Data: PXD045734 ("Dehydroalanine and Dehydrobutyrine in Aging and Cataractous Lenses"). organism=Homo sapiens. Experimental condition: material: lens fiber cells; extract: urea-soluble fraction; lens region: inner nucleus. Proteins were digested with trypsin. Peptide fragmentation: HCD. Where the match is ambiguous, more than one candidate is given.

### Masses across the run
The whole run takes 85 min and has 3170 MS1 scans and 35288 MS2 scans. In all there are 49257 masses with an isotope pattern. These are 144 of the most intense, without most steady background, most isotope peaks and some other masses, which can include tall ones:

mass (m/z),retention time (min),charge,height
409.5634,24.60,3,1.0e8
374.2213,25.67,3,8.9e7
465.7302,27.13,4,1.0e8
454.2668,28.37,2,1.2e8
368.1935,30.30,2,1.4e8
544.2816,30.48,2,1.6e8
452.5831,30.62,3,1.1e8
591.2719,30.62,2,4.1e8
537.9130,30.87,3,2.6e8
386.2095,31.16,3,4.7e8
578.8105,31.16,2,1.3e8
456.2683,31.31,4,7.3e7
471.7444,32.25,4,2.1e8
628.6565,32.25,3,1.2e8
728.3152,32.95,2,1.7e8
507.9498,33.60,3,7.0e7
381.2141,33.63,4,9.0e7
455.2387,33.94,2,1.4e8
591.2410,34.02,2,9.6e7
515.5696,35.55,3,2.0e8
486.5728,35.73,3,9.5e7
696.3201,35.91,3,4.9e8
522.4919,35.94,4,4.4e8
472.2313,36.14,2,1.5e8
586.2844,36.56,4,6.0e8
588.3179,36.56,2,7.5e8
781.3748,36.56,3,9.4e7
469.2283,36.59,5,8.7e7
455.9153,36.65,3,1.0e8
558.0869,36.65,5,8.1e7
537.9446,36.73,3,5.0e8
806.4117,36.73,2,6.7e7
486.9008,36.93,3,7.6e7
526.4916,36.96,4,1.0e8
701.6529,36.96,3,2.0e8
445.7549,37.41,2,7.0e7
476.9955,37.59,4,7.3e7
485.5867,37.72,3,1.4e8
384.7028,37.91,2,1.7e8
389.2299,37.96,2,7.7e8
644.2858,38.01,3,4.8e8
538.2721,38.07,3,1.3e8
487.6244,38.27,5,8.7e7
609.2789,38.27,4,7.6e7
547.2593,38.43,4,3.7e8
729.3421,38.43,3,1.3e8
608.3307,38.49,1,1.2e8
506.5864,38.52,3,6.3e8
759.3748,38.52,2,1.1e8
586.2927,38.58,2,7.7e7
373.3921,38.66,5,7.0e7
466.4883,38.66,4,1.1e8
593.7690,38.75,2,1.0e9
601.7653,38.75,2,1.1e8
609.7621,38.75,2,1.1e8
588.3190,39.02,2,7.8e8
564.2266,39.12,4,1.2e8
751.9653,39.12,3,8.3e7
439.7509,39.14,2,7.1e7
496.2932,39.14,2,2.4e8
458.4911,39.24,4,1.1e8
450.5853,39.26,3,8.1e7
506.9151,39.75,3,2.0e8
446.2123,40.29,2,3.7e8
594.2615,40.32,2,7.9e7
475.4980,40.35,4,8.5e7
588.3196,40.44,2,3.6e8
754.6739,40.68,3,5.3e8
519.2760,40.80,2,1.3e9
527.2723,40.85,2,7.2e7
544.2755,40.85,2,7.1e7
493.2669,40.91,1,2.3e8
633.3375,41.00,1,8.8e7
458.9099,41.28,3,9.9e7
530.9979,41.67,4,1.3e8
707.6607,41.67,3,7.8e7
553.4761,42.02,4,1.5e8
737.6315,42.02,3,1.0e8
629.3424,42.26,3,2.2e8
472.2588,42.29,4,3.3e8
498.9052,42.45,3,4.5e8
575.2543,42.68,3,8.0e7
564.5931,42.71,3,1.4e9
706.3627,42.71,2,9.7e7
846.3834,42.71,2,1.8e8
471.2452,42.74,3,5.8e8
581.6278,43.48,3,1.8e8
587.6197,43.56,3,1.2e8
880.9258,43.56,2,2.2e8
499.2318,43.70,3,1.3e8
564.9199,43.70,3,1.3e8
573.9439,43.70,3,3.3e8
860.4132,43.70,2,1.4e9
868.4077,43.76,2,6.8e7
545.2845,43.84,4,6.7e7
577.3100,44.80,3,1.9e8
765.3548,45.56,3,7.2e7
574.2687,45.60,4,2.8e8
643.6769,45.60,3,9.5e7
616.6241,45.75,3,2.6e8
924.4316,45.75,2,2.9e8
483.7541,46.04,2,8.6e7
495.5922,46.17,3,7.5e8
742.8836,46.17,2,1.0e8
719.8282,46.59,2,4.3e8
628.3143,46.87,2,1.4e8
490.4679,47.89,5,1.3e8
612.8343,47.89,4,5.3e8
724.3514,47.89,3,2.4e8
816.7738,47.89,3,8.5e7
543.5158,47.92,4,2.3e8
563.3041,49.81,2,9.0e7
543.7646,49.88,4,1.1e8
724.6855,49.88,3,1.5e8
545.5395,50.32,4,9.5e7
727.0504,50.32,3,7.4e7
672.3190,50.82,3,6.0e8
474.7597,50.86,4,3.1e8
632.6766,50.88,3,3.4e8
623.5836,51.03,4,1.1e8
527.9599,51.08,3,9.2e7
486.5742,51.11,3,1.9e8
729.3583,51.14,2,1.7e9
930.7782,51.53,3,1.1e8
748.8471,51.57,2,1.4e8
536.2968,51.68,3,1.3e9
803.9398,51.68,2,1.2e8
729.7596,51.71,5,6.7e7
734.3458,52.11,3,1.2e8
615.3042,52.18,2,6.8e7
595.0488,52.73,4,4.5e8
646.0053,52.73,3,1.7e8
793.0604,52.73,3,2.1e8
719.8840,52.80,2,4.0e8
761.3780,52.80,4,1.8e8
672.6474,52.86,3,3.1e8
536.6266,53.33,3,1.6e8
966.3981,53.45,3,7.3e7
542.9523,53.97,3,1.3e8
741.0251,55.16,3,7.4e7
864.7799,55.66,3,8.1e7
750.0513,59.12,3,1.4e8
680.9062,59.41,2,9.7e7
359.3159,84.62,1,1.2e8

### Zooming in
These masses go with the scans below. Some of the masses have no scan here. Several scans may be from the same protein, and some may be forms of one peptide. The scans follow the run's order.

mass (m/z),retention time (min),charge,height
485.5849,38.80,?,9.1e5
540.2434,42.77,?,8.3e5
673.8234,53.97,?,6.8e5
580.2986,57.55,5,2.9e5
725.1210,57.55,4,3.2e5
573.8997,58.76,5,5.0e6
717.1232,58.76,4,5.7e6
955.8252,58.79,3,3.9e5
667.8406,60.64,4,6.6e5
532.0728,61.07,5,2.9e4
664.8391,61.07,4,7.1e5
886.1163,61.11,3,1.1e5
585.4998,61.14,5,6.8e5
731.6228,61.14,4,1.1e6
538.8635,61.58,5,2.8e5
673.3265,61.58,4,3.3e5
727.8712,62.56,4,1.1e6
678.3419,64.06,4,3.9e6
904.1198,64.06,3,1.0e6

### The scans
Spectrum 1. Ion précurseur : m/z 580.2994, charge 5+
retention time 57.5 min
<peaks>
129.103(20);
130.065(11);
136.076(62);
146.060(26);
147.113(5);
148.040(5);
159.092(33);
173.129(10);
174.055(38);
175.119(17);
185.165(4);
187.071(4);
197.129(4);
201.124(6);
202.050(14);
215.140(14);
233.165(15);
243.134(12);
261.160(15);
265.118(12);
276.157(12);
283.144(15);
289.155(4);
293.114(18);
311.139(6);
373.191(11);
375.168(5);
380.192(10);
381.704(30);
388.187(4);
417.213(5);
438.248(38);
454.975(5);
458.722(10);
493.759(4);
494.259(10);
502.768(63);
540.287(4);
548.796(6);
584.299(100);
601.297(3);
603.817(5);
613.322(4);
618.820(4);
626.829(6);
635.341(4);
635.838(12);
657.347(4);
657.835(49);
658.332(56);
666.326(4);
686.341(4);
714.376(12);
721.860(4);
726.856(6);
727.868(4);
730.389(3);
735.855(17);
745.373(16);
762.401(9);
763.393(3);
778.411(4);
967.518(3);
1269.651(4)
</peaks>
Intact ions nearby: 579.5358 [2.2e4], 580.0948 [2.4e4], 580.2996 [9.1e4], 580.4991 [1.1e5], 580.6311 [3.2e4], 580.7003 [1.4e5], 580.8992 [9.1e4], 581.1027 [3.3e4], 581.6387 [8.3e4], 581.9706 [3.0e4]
Match: EIHSC[+57.0215]KVLEGVW[+31.9898]IFYELPNYRGR (highly likely)
Assigned peaks:
m/z 584.299: y(9)(2+)
m/z 502.768: y(8)(2+)
m/z 136.076: Y immonium
m/z 658.332: y(10)(2+)+i
m/z 657.835: y(10)(2+)
m/z 438.248: y(7)(2+)
m/z 159.092: W immonium
m/z 381.704: y(6)(2+)
m/z 293.114: internal-YE
m/z 735.855: b(12)(2+)
m/z 175.119: y(1)
m/z 745.373: y(6)-NH3
m/z 261.160: internal-IF
m/z 233.165: internal-IF-CO
m/z 283.144: internal-FY-CO
m/z 215.140: a(2)
m/z 714.376: y(11)(2+)
m/z 265.118: internal-YE-CO
m/z 243.134: b(2)
m/z 276.157: y(4)(2+)
m/z 373.191: y(6)-NH3(2+)
m/z 380.192: b(3)
m/z 494.259: y(8)-NH3(2+)
m/z 762.401: y(6)
m/z 311.139: internal-FY
m/z 726.856: b(12)-H2O(2+)
m/z 375.168: internal-GVW[+31.9898]
m/z 187.071: internal-EG
m/z 493.759: y(8)-H2O(2+)

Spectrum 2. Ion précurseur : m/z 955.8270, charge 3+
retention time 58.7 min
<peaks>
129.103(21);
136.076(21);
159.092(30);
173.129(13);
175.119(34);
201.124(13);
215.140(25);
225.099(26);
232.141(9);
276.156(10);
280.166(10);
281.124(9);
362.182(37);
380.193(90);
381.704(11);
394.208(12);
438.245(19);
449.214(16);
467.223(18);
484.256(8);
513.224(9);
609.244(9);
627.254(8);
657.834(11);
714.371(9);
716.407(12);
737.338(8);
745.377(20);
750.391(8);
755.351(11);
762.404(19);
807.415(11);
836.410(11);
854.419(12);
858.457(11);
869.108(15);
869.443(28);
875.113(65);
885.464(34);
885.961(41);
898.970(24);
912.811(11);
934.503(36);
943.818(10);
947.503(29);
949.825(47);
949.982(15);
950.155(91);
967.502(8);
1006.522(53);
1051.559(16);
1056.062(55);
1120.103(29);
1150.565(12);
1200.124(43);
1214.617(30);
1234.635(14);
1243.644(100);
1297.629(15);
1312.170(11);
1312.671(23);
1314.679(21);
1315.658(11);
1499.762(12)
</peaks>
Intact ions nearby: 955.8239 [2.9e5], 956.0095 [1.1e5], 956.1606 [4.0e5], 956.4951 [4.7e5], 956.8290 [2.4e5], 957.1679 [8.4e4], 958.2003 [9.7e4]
Against scan 1, this peptide measures about 32.00 Da lighter. Recurring here: that scan's b(3), y(1), y(4)(2+), y(6), y(6)(2+), y(7)(2+), y(10)(2+) and y(11)(2+).
Match: EIHSC[+57.0215]KVLEGVWIFYELPNYRGR (almost certain)
Assigned peaks:
m/z 1243.644: y(20)(2+)
m/z 950.155: prec-NH3(3+)
m/z 380.193: b(3)
m/z 875.113: y(21)(3+)
m/z 1056.062: y(17)(2+)
m/z 1006.522: y(16)(2+)
m/z 949.825: prec-H2O(3+)
m/z 1200.124: y(19)(2+)
m/z 885.961: y(14)(2+)+i
m/z 362.182: b(3)-H2O
m/z 175.119: y(1)
m/z 885.464: y(14)(2+)
m/z 159.092: W immonium
m/z 1120.103: y(18)(2+)
m/z 225.099: internal-HS
m/z 215.140: a(2)
m/z 1312.671: y(21)(2+)+i
m/z 136.076: Y immonium
m/z 745.377: y(6)-NH3
m/z 762.404: y(6)
m/z 438.245: y(7)(2+)
m/z 467.223: b(4)
m/z 449.214: b(4)-H2O
m/z 949.982: y(15)(2+)
m/z 1297.629: y(10)-NH3
m/z 1234.635: b(11)-H2O
m/z 854.419: b(7)
m/z 1150.565: y(9)-NH3
m/z 755.351: b(6)
m/z 836.410: b(7)-H2O
m/z 858.457: y(7)-NH3
m/z 912.811: y(22)(3+)
m/z 1312.170: y(21)(2+)
m/z 381.704: y(6)(2+)
m/z 807.415: y(12)(2+)
m/z 657.834: y(10)(2+)
m/z 276.156: y(4)(2+)
m/z 513.224: internal-HSC[+57.0215]K
m/z 609.244: b(5)-H2O
m/z 232.141: y(2)
m/z 714.371: y(11)(2+)
m/z 484.256: b(8)(2+)
m/z 967.502: b(8)
m/z 627.254: b(5)
m/z 737.338: b(6)-H2O

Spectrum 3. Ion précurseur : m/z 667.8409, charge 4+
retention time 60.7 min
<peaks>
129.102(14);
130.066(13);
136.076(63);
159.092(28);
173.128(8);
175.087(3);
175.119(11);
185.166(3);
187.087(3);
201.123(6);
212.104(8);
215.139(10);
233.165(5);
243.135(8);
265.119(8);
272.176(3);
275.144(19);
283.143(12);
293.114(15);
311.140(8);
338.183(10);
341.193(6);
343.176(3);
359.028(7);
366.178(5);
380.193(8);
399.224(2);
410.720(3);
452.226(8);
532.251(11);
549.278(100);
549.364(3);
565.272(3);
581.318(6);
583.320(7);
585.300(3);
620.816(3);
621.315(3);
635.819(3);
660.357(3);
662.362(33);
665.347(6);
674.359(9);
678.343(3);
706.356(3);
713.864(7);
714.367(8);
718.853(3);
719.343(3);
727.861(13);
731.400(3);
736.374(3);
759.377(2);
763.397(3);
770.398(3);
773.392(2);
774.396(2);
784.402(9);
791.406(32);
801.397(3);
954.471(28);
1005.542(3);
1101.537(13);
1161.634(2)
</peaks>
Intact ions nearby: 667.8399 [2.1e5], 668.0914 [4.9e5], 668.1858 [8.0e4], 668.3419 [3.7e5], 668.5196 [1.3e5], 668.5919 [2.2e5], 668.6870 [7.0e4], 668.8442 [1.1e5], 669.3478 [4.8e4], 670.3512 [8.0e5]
Compared with scan 1, the neutral mass is about 229.13 Da lighter. Shared peaks include scan 1's b(2), b(3) and y(1).
Match: EIHSC[+57.0215]KVLEGVW[+15.9949]IFYELPNYR (about even); alternatively EIH[+15.9949]SC[+57.0215]KVLEGVWIFYELPNYR (less likely)
Assigned peaks for the first candidate:
m/z 549.278: y(4)
m/z 136.076: Y immonium
m/z 662.362: y(5)
m/z 791.406: y(6)
m/z 159.092: W immonium
m/z 954.471: y(7)
m/z 275.144: y(4)(2+)
m/z 293.114: internal-YE
m/z 1101.537: y(8)
m/z 727.861: b(12)(2+)
m/z 283.143: internal-FY-CO
m/z 175.119: y(1)
m/z 532.251: y(4)-NH3
m/z 215.139: a(2)
m/z 338.183: y(2)
m/z 784.402: b(13)(2+)
m/z 380.193: b(3)
m/z 265.119: internal-YE-CO
m/z 212.104: internal-PN
m/z 452.226: y(3)
m/z 311.140: internal-FY
m/z 243.135: b(2)
m/z 718.853: b(12)-H2O(2+)
m/z 719.343: b(12)-NH3(2+)
m/z 773.392: y(6)-H2O
m/z 399.224: internal-VLEG

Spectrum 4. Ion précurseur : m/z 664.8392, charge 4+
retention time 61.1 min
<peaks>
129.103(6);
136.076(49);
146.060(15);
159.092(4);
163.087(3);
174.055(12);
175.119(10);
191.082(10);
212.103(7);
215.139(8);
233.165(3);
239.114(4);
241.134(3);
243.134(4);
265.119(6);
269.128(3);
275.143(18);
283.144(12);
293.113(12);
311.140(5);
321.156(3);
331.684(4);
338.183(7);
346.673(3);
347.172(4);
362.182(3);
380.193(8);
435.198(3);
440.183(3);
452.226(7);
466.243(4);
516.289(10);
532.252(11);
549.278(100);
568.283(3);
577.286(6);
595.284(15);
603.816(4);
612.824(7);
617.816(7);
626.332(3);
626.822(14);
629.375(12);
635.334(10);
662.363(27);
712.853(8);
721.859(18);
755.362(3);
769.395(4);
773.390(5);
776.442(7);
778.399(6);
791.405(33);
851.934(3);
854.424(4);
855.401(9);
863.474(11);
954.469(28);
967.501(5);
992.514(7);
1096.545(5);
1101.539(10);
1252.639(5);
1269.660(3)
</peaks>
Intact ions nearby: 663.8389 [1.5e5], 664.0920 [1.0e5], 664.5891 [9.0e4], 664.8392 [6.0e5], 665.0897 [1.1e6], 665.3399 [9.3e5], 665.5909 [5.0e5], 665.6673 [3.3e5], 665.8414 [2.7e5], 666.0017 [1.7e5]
Compared with scan 2, this peptide measures about 209.13 Da lighter. The peaks in common include that scan's b(3), b(7), b(8) and y(1).
Match: EIHSC[+57.0215]KVLEGVW[+3.9949]IFYELPNYR (highly likely)
Assigned peaks:
m/z 549.278: y(4)
m/z 136.076: Y immonium
m/z 791.405: y(6)
m/z 954.469: y(7)
m/z 662.363: y(5)
m/z 275.143: y(4)(2+)
m/z 721.859: b(12)(2+)
m/z 626.822: b(11)(2+)
m/z 283.144: internal-FY-CO
m/z 293.113: internal-YE
m/z 532.252: y(4)-NH3
m/z 175.119: y(1)
m/z 1101.539: y(8)
m/z 380.193: b(3)
m/z 215.139: a(2)
m/z 712.853: b(12)-H2O(2+)
m/z 452.226: y(3)
m/z 212.103: internal-PN
m/z 338.183: y(2)
m/z 617.816: b(11)-H2O(2+)
m/z 265.119: internal-YE-CO
m/z 778.399: b(13)(2+)
m/z 577.286: b(10)(2+)
m/z 773.390: y(6)-H2O
m/z 1252.639: b(11)
m/z 311.140: internal-FY
m/z 967.501: b(8)
m/z 1096.545: b(9)
m/z 243.134: b(2)
m/z 769.395: b(13)-H2O(2+)
m/z 854.424: b(7)
m/z 347.172: internal-GVW[+3.9949]
m/z 159.092: W immonium
m/z 331.684: y(5)(2+)
m/z 440.183: internal-FYE
m/z 435.198: y(3)-NH3
m/z 362.182: b(3)-H2O
m/z 321.156: y(2)-NH3
m/z 851.934: b(14)(2+)

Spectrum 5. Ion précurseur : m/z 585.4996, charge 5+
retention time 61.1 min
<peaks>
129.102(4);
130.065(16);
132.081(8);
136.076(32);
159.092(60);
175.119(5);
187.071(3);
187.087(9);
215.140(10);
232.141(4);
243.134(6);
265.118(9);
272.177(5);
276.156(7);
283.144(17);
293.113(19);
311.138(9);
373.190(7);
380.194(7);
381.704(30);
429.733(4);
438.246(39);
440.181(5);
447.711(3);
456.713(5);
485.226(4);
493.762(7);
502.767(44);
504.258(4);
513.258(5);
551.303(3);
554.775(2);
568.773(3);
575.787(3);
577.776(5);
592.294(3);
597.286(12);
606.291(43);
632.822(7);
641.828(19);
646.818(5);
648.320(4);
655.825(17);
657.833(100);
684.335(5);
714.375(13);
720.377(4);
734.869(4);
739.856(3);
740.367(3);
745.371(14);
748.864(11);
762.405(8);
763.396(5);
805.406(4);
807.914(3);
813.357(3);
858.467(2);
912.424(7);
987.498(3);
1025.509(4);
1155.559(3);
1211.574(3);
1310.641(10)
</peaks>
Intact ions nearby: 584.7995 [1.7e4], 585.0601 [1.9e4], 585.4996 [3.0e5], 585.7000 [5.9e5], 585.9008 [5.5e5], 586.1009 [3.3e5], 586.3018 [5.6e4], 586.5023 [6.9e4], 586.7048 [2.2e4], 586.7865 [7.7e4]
Compared with scan 2, the neutral mass is about 58.00 Da heavier. Recurring here: that scan's y(1), y(2), y(4)(2+), y(6), y(6)(2+), y(7)(2+), y(10)(2+) and y(11)(2+). Moved by the same mass, divided by the ion's charge: scan 2's b(6) to 813.357, b(7) to 912.424, b(8) to 1025.509, b(8)(2+) to 513.258.
Match: EIHSC[+57.0215]K[+58.0055]VLEGVWIFYELPNYRGR (more likely than not)
Assigned peaks:
m/z 657.833: y(10)(2+)
m/z 159.092: W immonium
m/z 502.767: y(8)(2+)
m/z 606.291: b(10)(2+)
m/z 438.246: y(7)(2+)
m/z 136.076: Y immonium
m/z 381.704: y(6)(2+)
m/z 293.113: internal-YE
m/z 655.825: b(11)(2+)
m/z 283.144: internal-FY-CO
m/z 745.371: y(6)-NH3
m/z 714.375: y(11)(2+)
m/z 597.286: b(10)-H2O(2+)
m/z 748.864: b(12)(2+)
m/z 215.140: a(2)
m/z 1310.641: b(11)
m/z 265.118: internal-YE-CO
m/z 311.138: internal-FY
m/z 762.405: y(6)
m/z 912.424: b(7)
m/z 276.156: y(4)(2+)
m/z 373.190: y(6)-NH3(2+)
m/z 493.762: y(8)-H2O(2+)
m/z 380.194: b(3)
m/z 243.134: b(2)
m/z 175.119: y(1)
m/z 577.776: b(9)(2+)
m/z 440.181: internal-FYE
m/z 456.713: b(7)(2+)
m/z 646.818: b(11)-H2O(2+)
m/z 513.258: b(8)(2+)
m/z 1025.509: b(8)
m/z 648.320: y(5)-NH3
m/z 805.406: b(13)(2+)
m/z 429.733: y(7)-NH3(2+)
m/z 504.258: b(8)-H2O(2+)
m/z 232.141: y(2)
m/z 739.856: b(12)-H2O(2+)
m/z 568.773: b(9)-H2O(2+)
m/z 1211.574: b(10)
m/z 551.303: y(4)
m/z 813.357: b(6)
m/z 987.498: y(8)-NH3
m/z 187.071: internal-EG
m/z 575.787: y(9)-NH3(2+)
m/z 447.711: b(7)-H2O(2+)

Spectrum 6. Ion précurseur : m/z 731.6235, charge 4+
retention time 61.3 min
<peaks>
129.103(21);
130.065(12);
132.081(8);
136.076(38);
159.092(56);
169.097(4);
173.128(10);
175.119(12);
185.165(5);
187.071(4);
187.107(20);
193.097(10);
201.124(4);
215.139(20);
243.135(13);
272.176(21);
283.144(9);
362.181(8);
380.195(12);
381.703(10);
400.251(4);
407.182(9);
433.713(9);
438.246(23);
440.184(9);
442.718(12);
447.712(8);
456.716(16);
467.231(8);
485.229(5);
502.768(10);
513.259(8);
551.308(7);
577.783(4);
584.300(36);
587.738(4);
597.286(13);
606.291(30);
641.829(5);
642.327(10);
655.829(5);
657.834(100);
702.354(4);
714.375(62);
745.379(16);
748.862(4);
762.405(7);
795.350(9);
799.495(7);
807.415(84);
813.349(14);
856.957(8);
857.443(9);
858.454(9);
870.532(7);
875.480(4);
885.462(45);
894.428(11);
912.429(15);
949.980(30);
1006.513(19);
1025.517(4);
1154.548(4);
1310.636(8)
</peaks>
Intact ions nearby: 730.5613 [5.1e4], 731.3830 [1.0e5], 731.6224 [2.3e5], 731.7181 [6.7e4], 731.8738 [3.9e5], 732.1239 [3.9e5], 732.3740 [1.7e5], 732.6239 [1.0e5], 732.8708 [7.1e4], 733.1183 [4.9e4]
Relative to scan 2, the neutral mass is about 58.01 Da heavier. Recurring here: that scan's y(6)(2+), y(7)(2+), y(10)(2+), y(11)(2+), y(12)(2+), y(14)(2+), y(15)(2+) and y(16)(2+). Shifted by that mass, divided by the ion's charge: scan 2's b(6) to 813.349, b(7) to 912.429, b(8) to 1025.517, b(8)(2+) to 513.259.
Match: EIHSC[+57.0215]K[+58.0055]VLEGVWIFYELPNYRGR (more likely than not)
Assigned peaks:
m/z 657.834: y(10)(2+)
m/z 807.415: y(12)(2+)
m/z 714.375: y(11)(2+)
m/z 159.092: W immonium
m/z 885.462: y(14)(2+)
m/z 136.076: Y immonium
m/z 584.300: y(9)(2+)
m/z 949.980: y(15)(2+)
m/z 606.291: b(10)(2+)
m/z 438.246: y(7)(2+)
m/z 215.139: a(2)
m/z 1006.513: y(16)(2+)
m/z 456.716: b(7)(2+)
m/z 745.379: y(6)-NH3
m/z 912.429: b(7)
m/z 813.349: b(6)
m/z 597.286: b(10)-H2O(2+)
m/z 243.135: b(2)
m/z 175.119: y(1)
m/z 380.195: b(3)
m/z 894.428: b(7)-H2O
m/z 502.768: y(8)(2+)
m/z 381.703: y(6)(2+)
m/z 858.454: y(7)-NH3
m/z 440.184: internal-FYE
m/z 795.350: b(6)-H2O
m/z 407.182: b(6)(2+)
m/z 447.712: b(7)-H2O(2+)
m/z 467.231: b(4)
m/z 362.181: b(3)-H2O
m/z 513.259: b(8)(2+)
m/z 1310.636: b(11)
m/z 856.957: y(13)(2+)
m/z 551.308: y(4)
m/z 762.405: y(6)
m/z 655.829: b(11)(2+)
m/z 577.783: b(9)(2+)
m/z 875.480: y(7)
m/z 1154.548: b(9)
m/z 187.071: internal-EG
m/z 1025.517: b(8)
m/z 748.862: b(12)(2+)

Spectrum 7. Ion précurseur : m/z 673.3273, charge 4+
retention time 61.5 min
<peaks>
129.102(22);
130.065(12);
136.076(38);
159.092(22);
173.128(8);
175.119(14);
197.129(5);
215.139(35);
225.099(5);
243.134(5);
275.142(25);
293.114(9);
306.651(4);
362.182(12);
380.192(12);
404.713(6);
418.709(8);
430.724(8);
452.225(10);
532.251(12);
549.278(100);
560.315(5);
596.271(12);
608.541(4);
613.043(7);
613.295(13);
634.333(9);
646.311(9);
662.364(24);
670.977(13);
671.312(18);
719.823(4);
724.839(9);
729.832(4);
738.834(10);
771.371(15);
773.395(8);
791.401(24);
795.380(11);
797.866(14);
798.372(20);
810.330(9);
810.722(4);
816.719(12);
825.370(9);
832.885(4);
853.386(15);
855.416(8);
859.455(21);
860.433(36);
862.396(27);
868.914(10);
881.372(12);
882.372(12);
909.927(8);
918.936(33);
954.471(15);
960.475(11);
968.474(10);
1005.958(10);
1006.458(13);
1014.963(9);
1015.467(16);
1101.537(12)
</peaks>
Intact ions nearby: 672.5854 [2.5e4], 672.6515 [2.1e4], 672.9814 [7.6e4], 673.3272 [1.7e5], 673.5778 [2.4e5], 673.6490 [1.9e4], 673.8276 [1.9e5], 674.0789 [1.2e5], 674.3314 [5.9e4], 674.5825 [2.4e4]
Match: not identified

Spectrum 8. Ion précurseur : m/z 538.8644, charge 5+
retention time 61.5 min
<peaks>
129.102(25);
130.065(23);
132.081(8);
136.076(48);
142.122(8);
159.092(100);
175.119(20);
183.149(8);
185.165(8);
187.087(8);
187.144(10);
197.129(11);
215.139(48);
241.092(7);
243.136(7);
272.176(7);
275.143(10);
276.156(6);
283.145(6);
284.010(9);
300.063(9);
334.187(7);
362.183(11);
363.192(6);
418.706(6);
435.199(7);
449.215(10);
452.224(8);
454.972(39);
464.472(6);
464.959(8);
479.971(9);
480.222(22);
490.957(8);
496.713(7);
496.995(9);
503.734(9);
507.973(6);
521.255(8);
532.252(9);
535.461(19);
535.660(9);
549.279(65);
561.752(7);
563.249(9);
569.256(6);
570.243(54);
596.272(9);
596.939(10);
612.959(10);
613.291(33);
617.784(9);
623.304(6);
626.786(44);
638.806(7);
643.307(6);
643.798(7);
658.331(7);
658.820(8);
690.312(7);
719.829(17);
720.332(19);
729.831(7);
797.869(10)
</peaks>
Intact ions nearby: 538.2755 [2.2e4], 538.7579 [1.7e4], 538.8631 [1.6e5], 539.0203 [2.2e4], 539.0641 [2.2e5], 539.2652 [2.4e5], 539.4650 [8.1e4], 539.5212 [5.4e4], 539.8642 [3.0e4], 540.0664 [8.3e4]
Match: EIHSC[+57.0215]KVLEGVWIFYELPNYR plus a potassium ion in place of a proton (+37.956 Da), site not determined (about even)
Assigned peaks:
m/z 159.092: W immonium
m/z 549.279: y(4)
m/z 570.243: y(8)(2+)
m/z 136.076: Y immonium
m/z 215.139: a(2)
m/z 626.786: y(9)(2+)
m/z 175.119: y(1)
m/z 535.461: prec-NH3(5+)
m/z 720.332: y(10)(2+)+i
m/z 719.829: y(10)(2+)
m/z 362.183: b(3)-H2O
m/z 275.143: y(4)(2+)
m/z 449.215: b(4)-H2O
m/z 797.869: y(12)(2+)
m/z 617.784: y(9)-H2O(2+)
m/z 532.252: y(4)-NH3
m/z 535.660: prec-NH3(5+)+i
m/z 452.224: y(3)
m/z 496.713: y(7)(2+)
m/z 243.136: b(2)
m/z 435.199: y(3)-NH3
m/z 418.706: b(7)-H2O(2+)

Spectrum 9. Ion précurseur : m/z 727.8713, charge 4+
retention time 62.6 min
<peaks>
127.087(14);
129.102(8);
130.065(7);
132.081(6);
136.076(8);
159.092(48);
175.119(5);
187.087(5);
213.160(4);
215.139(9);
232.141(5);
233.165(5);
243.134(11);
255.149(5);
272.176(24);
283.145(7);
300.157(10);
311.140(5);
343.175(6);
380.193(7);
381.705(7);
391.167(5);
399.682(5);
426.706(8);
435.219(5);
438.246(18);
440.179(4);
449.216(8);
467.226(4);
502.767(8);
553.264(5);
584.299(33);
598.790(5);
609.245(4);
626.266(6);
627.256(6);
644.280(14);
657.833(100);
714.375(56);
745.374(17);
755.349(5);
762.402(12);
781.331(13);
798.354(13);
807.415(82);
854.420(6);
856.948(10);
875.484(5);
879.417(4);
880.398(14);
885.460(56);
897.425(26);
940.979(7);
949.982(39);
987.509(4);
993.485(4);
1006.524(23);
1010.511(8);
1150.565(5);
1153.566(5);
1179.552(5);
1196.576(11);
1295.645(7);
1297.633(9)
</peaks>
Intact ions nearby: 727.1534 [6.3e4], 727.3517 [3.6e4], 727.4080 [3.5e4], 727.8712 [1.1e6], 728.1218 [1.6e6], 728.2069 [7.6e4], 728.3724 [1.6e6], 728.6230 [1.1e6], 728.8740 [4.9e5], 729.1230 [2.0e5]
Relative to scan 2, the neutral mass is about 43.00 Da heavier. The peaks in common include scan 2's y(6)(2+), y(7)(2+), y(10)(2+), y(11)(2+), y(12)(2+), y(14)(2+), y(15)(2+) and y(16)(2+). Shifted by that mass: that scan's b(6) to 798.354, b(7) to 897.425, b(8) to 1010.511.
Match: EIHSC[+57.0215]K[+43.0058]VLEGVWIFYELPNYRGR (highly likely)
Assigned peaks:
m/z 657.833: y(10)(2+)
m/z 807.415: y(12)(2+)
m/z 714.375: y(11)(2+)
m/z 885.460: y(14)(2+)
m/z 159.092: W immonium
m/z 949.982: y(15)(2+)
m/z 584.299: y(9)(2+)
m/z 897.425: b(7)
m/z 1006.524: y(16)(2+)
m/z 438.246: y(7)(2+)
m/z 745.374: y(6)-NH3
m/z 880.398: b(7)-NH3
m/z 798.354: b(6)
m/z 781.331: b(6)-NH3
m/z 762.402: y(6)
m/z 243.134: b(2)
m/z 1196.576: b(10)
m/z 856.948: y(13)(2+)
m/z 300.157: internal-LEG
m/z 215.139: a(2)
m/z 1297.633: y(10)-NH3
m/z 1010.511: b(8)
m/z 449.216: b(7)(2+)
m/z 502.767: y(8)(2+)
m/z 136.076: Y immonium
m/z 1295.645: b(11)
m/z 283.145: internal-FY-CO
m/z 380.193: b(3)
m/z 381.705: y(6)(2+)
m/z 940.979: y(15)-H2O(2+)
m/z 627.256: b(5)
m/z 343.175: internal-GVW
m/z 311.140: internal-FY
m/z 875.484: y(7)
m/z 1150.565: y(9)-NH3
m/z 399.682: b(6)(2+)
m/z 598.790: b(10)(2+)
m/z 553.264: internal-IFYE
m/z 175.119: y(1)
m/z 1179.552: b(10)-NH3
m/z 232.141: y(2)
m/z 391.167: b(6)-NH3(2+)
m/z 609.245: b(5)-H2O
m/z 987.509: y(8)-NH3
m/z 879.417: b(7)-H2O
m/z 993.485: b(8)-NH3
m/z 213.160: internal-VL
m/z 440.179: internal-FYE
m/z 467.226: b(4)

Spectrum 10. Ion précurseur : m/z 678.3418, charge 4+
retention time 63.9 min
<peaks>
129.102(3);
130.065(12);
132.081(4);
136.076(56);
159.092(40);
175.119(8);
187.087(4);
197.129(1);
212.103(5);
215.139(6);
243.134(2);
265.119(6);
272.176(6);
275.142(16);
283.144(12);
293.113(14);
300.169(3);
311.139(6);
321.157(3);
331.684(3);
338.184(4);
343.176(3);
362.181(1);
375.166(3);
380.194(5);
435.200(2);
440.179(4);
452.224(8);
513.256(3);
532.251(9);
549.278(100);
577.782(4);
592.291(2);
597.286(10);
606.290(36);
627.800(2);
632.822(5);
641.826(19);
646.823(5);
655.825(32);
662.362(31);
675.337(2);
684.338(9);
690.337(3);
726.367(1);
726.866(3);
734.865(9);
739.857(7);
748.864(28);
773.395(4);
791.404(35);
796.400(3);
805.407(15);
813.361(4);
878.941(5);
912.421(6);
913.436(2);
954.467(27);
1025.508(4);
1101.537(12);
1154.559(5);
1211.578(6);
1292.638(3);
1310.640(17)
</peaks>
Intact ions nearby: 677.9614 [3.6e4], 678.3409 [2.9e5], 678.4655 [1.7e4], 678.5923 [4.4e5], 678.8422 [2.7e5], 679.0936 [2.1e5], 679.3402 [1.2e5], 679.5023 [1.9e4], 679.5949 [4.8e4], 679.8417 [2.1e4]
Against scan 4, this peptide measures about 54.01 Da heavier. Shared peaks include scan 4's y(3), y(4), y(4)(2+), y(5), y(5)(2+), y(6), y(7) and y(8). Moved by the same mass, divided by the ion's charge: that scan's b(12)(2+) to 748.864, b(13)(2+) to 805.407, b(14)(2+) to 878.941.
Match: EIHSC[+57.0215]K[+58.0055]VLEGVWIFYELPNYR (more likely than not)
Assigned peaks:
m/z 549.278: y(4)
m/z 136.076: Y immonium
m/z 159.092: W immonium
m/z 606.290: b(10)(2+)
m/z 791.404: y(6)
m/z 655.825: b(11)(2+)
m/z 662.362: y(5)
m/z 748.864: b(12)(2+)
m/z 954.467: y(7)
m/z 1310.640: b(11)
m/z 275.142: y(4)(2+)
m/z 805.407: b(13)(2+)
m/z 293.113: internal-YE
m/z 1101.537: y(8)
m/z 283.144: internal-FY-CO
m/z 597.286: b(10)-H2O(2+)
m/z 532.251: y(4)-NH3
m/z 452.224: y(3)
m/z 175.119: y(1)
m/z 739.857: b(12)-H2O(2+)
m/z 912.421: b(7)
m/z 265.119: internal-YE-CO
m/z 272.176: internal-WI-CO
m/z 1211.578: b(10)
m/z 311.139: internal-FY
m/z 215.139: a(2)
m/z 380.194: b(3)
m/z 646.823: b(11)-H2O(2+)
m/z 212.103: internal-PN
m/z 1154.559: b(9)
m/z 878.941: b(14)(2+)
m/z 338.184: y(2)
m/z 440.179: internal-FYE
m/z 577.782: b(9)(2+)
m/z 1025.508: b(8)
m/z 813.361: b(6)
m/z 773.395: y(6)-H2O
m/z 513.256: b(8)(2+)
m/z 300.169: internal-WI
m/z 796.400: b(13)-H2O(2+)
m/z 375.166: internal-PNY
m/z 1292.638: b(11)-H2O
m/z 331.684: y(5)(2+)
m/z 343.176: internal-GVW
m/z 321.157: y(2)-NH3
m/z 243.134: b(2)
m/z 435.200: y(3)-NH3
m/z 362.181: b(3)-H2O

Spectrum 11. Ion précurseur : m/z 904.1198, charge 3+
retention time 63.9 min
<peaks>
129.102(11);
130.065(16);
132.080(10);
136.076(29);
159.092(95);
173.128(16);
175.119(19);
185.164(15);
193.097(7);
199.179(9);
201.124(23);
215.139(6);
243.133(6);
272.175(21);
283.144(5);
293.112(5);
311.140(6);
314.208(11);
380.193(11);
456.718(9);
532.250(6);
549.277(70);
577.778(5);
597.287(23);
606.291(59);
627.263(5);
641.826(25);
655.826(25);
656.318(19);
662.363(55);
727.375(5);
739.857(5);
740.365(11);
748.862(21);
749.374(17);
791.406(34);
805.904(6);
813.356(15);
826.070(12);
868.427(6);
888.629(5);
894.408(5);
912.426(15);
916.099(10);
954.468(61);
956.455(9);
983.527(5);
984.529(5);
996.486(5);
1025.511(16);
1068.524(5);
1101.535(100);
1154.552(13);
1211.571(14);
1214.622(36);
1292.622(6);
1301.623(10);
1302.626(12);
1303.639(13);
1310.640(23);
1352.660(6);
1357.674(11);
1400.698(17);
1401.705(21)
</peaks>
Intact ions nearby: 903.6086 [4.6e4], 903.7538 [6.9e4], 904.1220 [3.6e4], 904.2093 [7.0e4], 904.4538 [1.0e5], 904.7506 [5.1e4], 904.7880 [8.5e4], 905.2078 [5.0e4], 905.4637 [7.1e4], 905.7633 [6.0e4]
Compared with scan 4, this peptide measures about 54.01 Da heavier. The peaks in common include scan 4's b(2), b(3), y(1), y(4), y(5), y(6), y(7) and y(8). Shifted by that mass, divided by the ion's charge: that scan's b(12)(2+) to 748.862.
Match: EIHSC[+57.0215]K[+58.0055]VLEGVWIFYELPNYR (more likely than not)
Assigned peaks:
m/z 1101.535: y(8)
m/z 159.092: W immonium
m/z 549.277: y(4)
m/z 954.468: y(7)
m/z 606.291: b(10)(2+)
m/z 662.363: y(5)
m/z 1214.622: y(9)
m/z 791.406: y(6)
m/z 136.076: Y immonium
m/z 655.826: b(11)(2+)
m/z 1310.640: b(11)
m/z 597.287: b(10)-H2O(2+)
m/z 748.862: b(12)(2+)
m/z 1401.705: y(10)+i
m/z 175.119: y(1)
m/z 1400.698: y(10)
m/z 1025.511: b(8)
m/z 912.426: b(7)
m/z 813.356: b(6)
m/z 1211.571: b(10)
m/z 1154.552: b(9)
m/z 380.193: b(3)
m/z 456.718: b(7)(2+)
m/z 532.250: y(4)-NH3
m/z 243.133: b(2)
m/z 1292.622: b(11)-H2O
m/z 215.139: a(2)
m/z 311.140: internal-FY
m/z 894.408: b(7)-H2O
m/z 739.857: b(12)-H2O(2+)
m/z 577.778: b(9)(2+)
m/z 283.144: internal-FY-CO
m/z 293.112: internal-YE

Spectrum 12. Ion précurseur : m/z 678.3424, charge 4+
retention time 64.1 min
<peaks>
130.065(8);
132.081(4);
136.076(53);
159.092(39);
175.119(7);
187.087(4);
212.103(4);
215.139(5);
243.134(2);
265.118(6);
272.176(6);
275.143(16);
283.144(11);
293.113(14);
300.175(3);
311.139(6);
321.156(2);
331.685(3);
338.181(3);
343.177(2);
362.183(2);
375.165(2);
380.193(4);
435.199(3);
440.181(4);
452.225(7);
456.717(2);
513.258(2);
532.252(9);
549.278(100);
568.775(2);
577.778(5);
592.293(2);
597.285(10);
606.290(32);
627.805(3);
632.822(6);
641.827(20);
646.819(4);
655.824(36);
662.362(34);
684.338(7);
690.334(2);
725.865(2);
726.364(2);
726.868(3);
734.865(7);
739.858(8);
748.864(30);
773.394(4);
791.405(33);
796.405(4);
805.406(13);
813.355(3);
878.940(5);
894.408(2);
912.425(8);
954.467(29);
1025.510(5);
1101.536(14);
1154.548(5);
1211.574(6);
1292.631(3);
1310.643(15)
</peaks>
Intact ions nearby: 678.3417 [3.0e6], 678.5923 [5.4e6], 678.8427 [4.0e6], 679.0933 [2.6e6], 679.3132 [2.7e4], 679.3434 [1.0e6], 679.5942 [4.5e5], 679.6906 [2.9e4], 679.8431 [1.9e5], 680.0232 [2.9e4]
Against scan 4, the neutral mass is about 54.01 Da heavier. Shared peaks include that scan's y(3), y(4), y(4)(2+), y(5), y(5)(2+), y(6), y(7) and y(8). Shifted by that mass, divided by the ion's charge: scan 4's b(12)(2+) to 748.864, b(13)(2+) to 805.406, b(14)(2+) to 878.940.
Match: EIHSC[+57.0215]K[+58.0055]VLEGVWIFYELPNYR (more likely than not)
Assigned peaks:
m/z 549.278: y(4)
m/z 136.076: Y immonium
m/z 159.092: W immonium
m/z 655.824: b(11)(2+)
m/z 662.362: y(5)
m/z 791.405: y(6)
m/z 606.290: b(10)(2+)
m/z 748.864: b(12)(2+)
m/z 954.467: y(7)
m/z 275.143: y(4)(2+)
m/z 1310.643: b(11)
m/z 293.113: internal-YE
m/z 1101.536: y(8)
m/z 805.406: b(13)(2+)
m/z 283.144: internal-FY-CO
m/z 597.285: b(10)-H2O(2+)
m/z 532.252: y(4)-NH3
m/z 912.425: b(7)
m/z 739.858: b(12)-H2O(2+)
m/z 452.225: y(3)
m/z 175.119: y(1)
m/z 311.139: internal-FY
m/z 265.118: internal-YE-CO
m/z 1211.574: b(10)
m/z 878.940: b(14)(2+)
m/z 577.778: b(9)(2+)
m/z 1154.548: b(9)
m/z 215.139: a(2)
m/z 1025.510: b(8)
m/z 646.819: b(11)-H2O(2+)
m/z 380.193: b(3)
m/z 212.103: internal-PN
m/z 440.181: internal-FYE
m/z 796.405: b(13)-H2O(2+)
m/z 773.394: y(6)-H2O
m/z 331.685: y(5)(2+)
m/z 435.199: y(3)-NH3
m/z 1292.631: b(11)-H2O
m/z 813.355: b(6)
m/z 338.181: y(2)
m/z 243.134: b(2)
m/z 375.165: internal-PNY
m/z 568.775: b(9)-H2O(2+)
m/z 362.183: b(3)-H2O
m/z 321.156: y(2)-NH3
m/z 343.177: internal-GVW
m/z 513.258: b(8)(2+)
m/z 456.717: b(7)(2+)
m/z 894.408: b(7)-H2O

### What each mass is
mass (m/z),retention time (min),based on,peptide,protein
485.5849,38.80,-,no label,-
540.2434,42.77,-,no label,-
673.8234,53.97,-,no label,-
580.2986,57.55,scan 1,EIHSC[+57.0215]KVLEGVW[+31.9898]IFYELPNYRGR,CRYGS
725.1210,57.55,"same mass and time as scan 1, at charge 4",EIHSC[+57.0215]KVLEGVW[+31.9898]IFYELPNYRGR,CRYGS
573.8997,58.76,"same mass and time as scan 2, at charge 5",EIHSC[+57.0215]KVLEGVWIFYELPNYRGR,CRYGS
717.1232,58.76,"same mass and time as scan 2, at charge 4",EIHSC[+57.0215]KVLEGVWIFYELPNYRGR,CRYGS
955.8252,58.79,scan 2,EIHSC[+57.0215]KVLEGVWIFYELPNYRGR,CRYGS
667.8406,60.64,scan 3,EIHSC[+57.0215]KVLEGVW[+15.9949]IFYELPNYR (uncertain),"CRYGS, if the peptide is right"
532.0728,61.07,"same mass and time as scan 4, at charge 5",EIHSC[+57.0215]KVLEGVW[+3.9949]IFYELPNYR,CRYGS
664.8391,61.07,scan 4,EIHSC[+57.0215]KVLEGVW[+3.9949]IFYELPNYR,CRYGS
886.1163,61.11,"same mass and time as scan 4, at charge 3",EIHSC[+57.0215]KVLEGVW[+3.9949]IFYELPNYR,CRYGS
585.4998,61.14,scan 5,EIHSC[+57.0215]K[+58.0055]VLEGVWIFYELPNYRGR (uncertain),"CRYGS, if the peptide is right"
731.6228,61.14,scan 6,EIHSC[+57.0215]K[+58.0055]VLEGVWIFYELPNYRGR (uncertain),"CRYGS, if the peptide is right"
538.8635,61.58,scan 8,EIHSC[+57.0215]KVLEGVWIFYELPNYR + a potassium ion in place of a proton (+37.956 Da) (site open) (only a guess),"CRYGS, if the peptide is right"
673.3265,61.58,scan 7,no label,-
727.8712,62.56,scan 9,EIHSC[+57.0215]K[+43.0058]VLEGVWIFYELPNYRGR,CRYGS
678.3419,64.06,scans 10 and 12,EIHSC[+57.0215]K[+58.0055]VLEGVWIFYELPNYR (uncertain),"CRYGS, if the peptide is right"
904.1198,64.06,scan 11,EIHSC[+57.0215]K[+58.0055]VLEGVWIFYELPNYR (uncertain),"CRYGS, if the peptide is right"

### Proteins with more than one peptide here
- Scans 1, 2, 4 and 9: 2 peptides of Gamma-crystallin S (CRYGS, P22914). These scans cover residues 126-148 of its 178 residues. Scans 3, 5, 6, 8, 10, 11 and 12 may belong here too.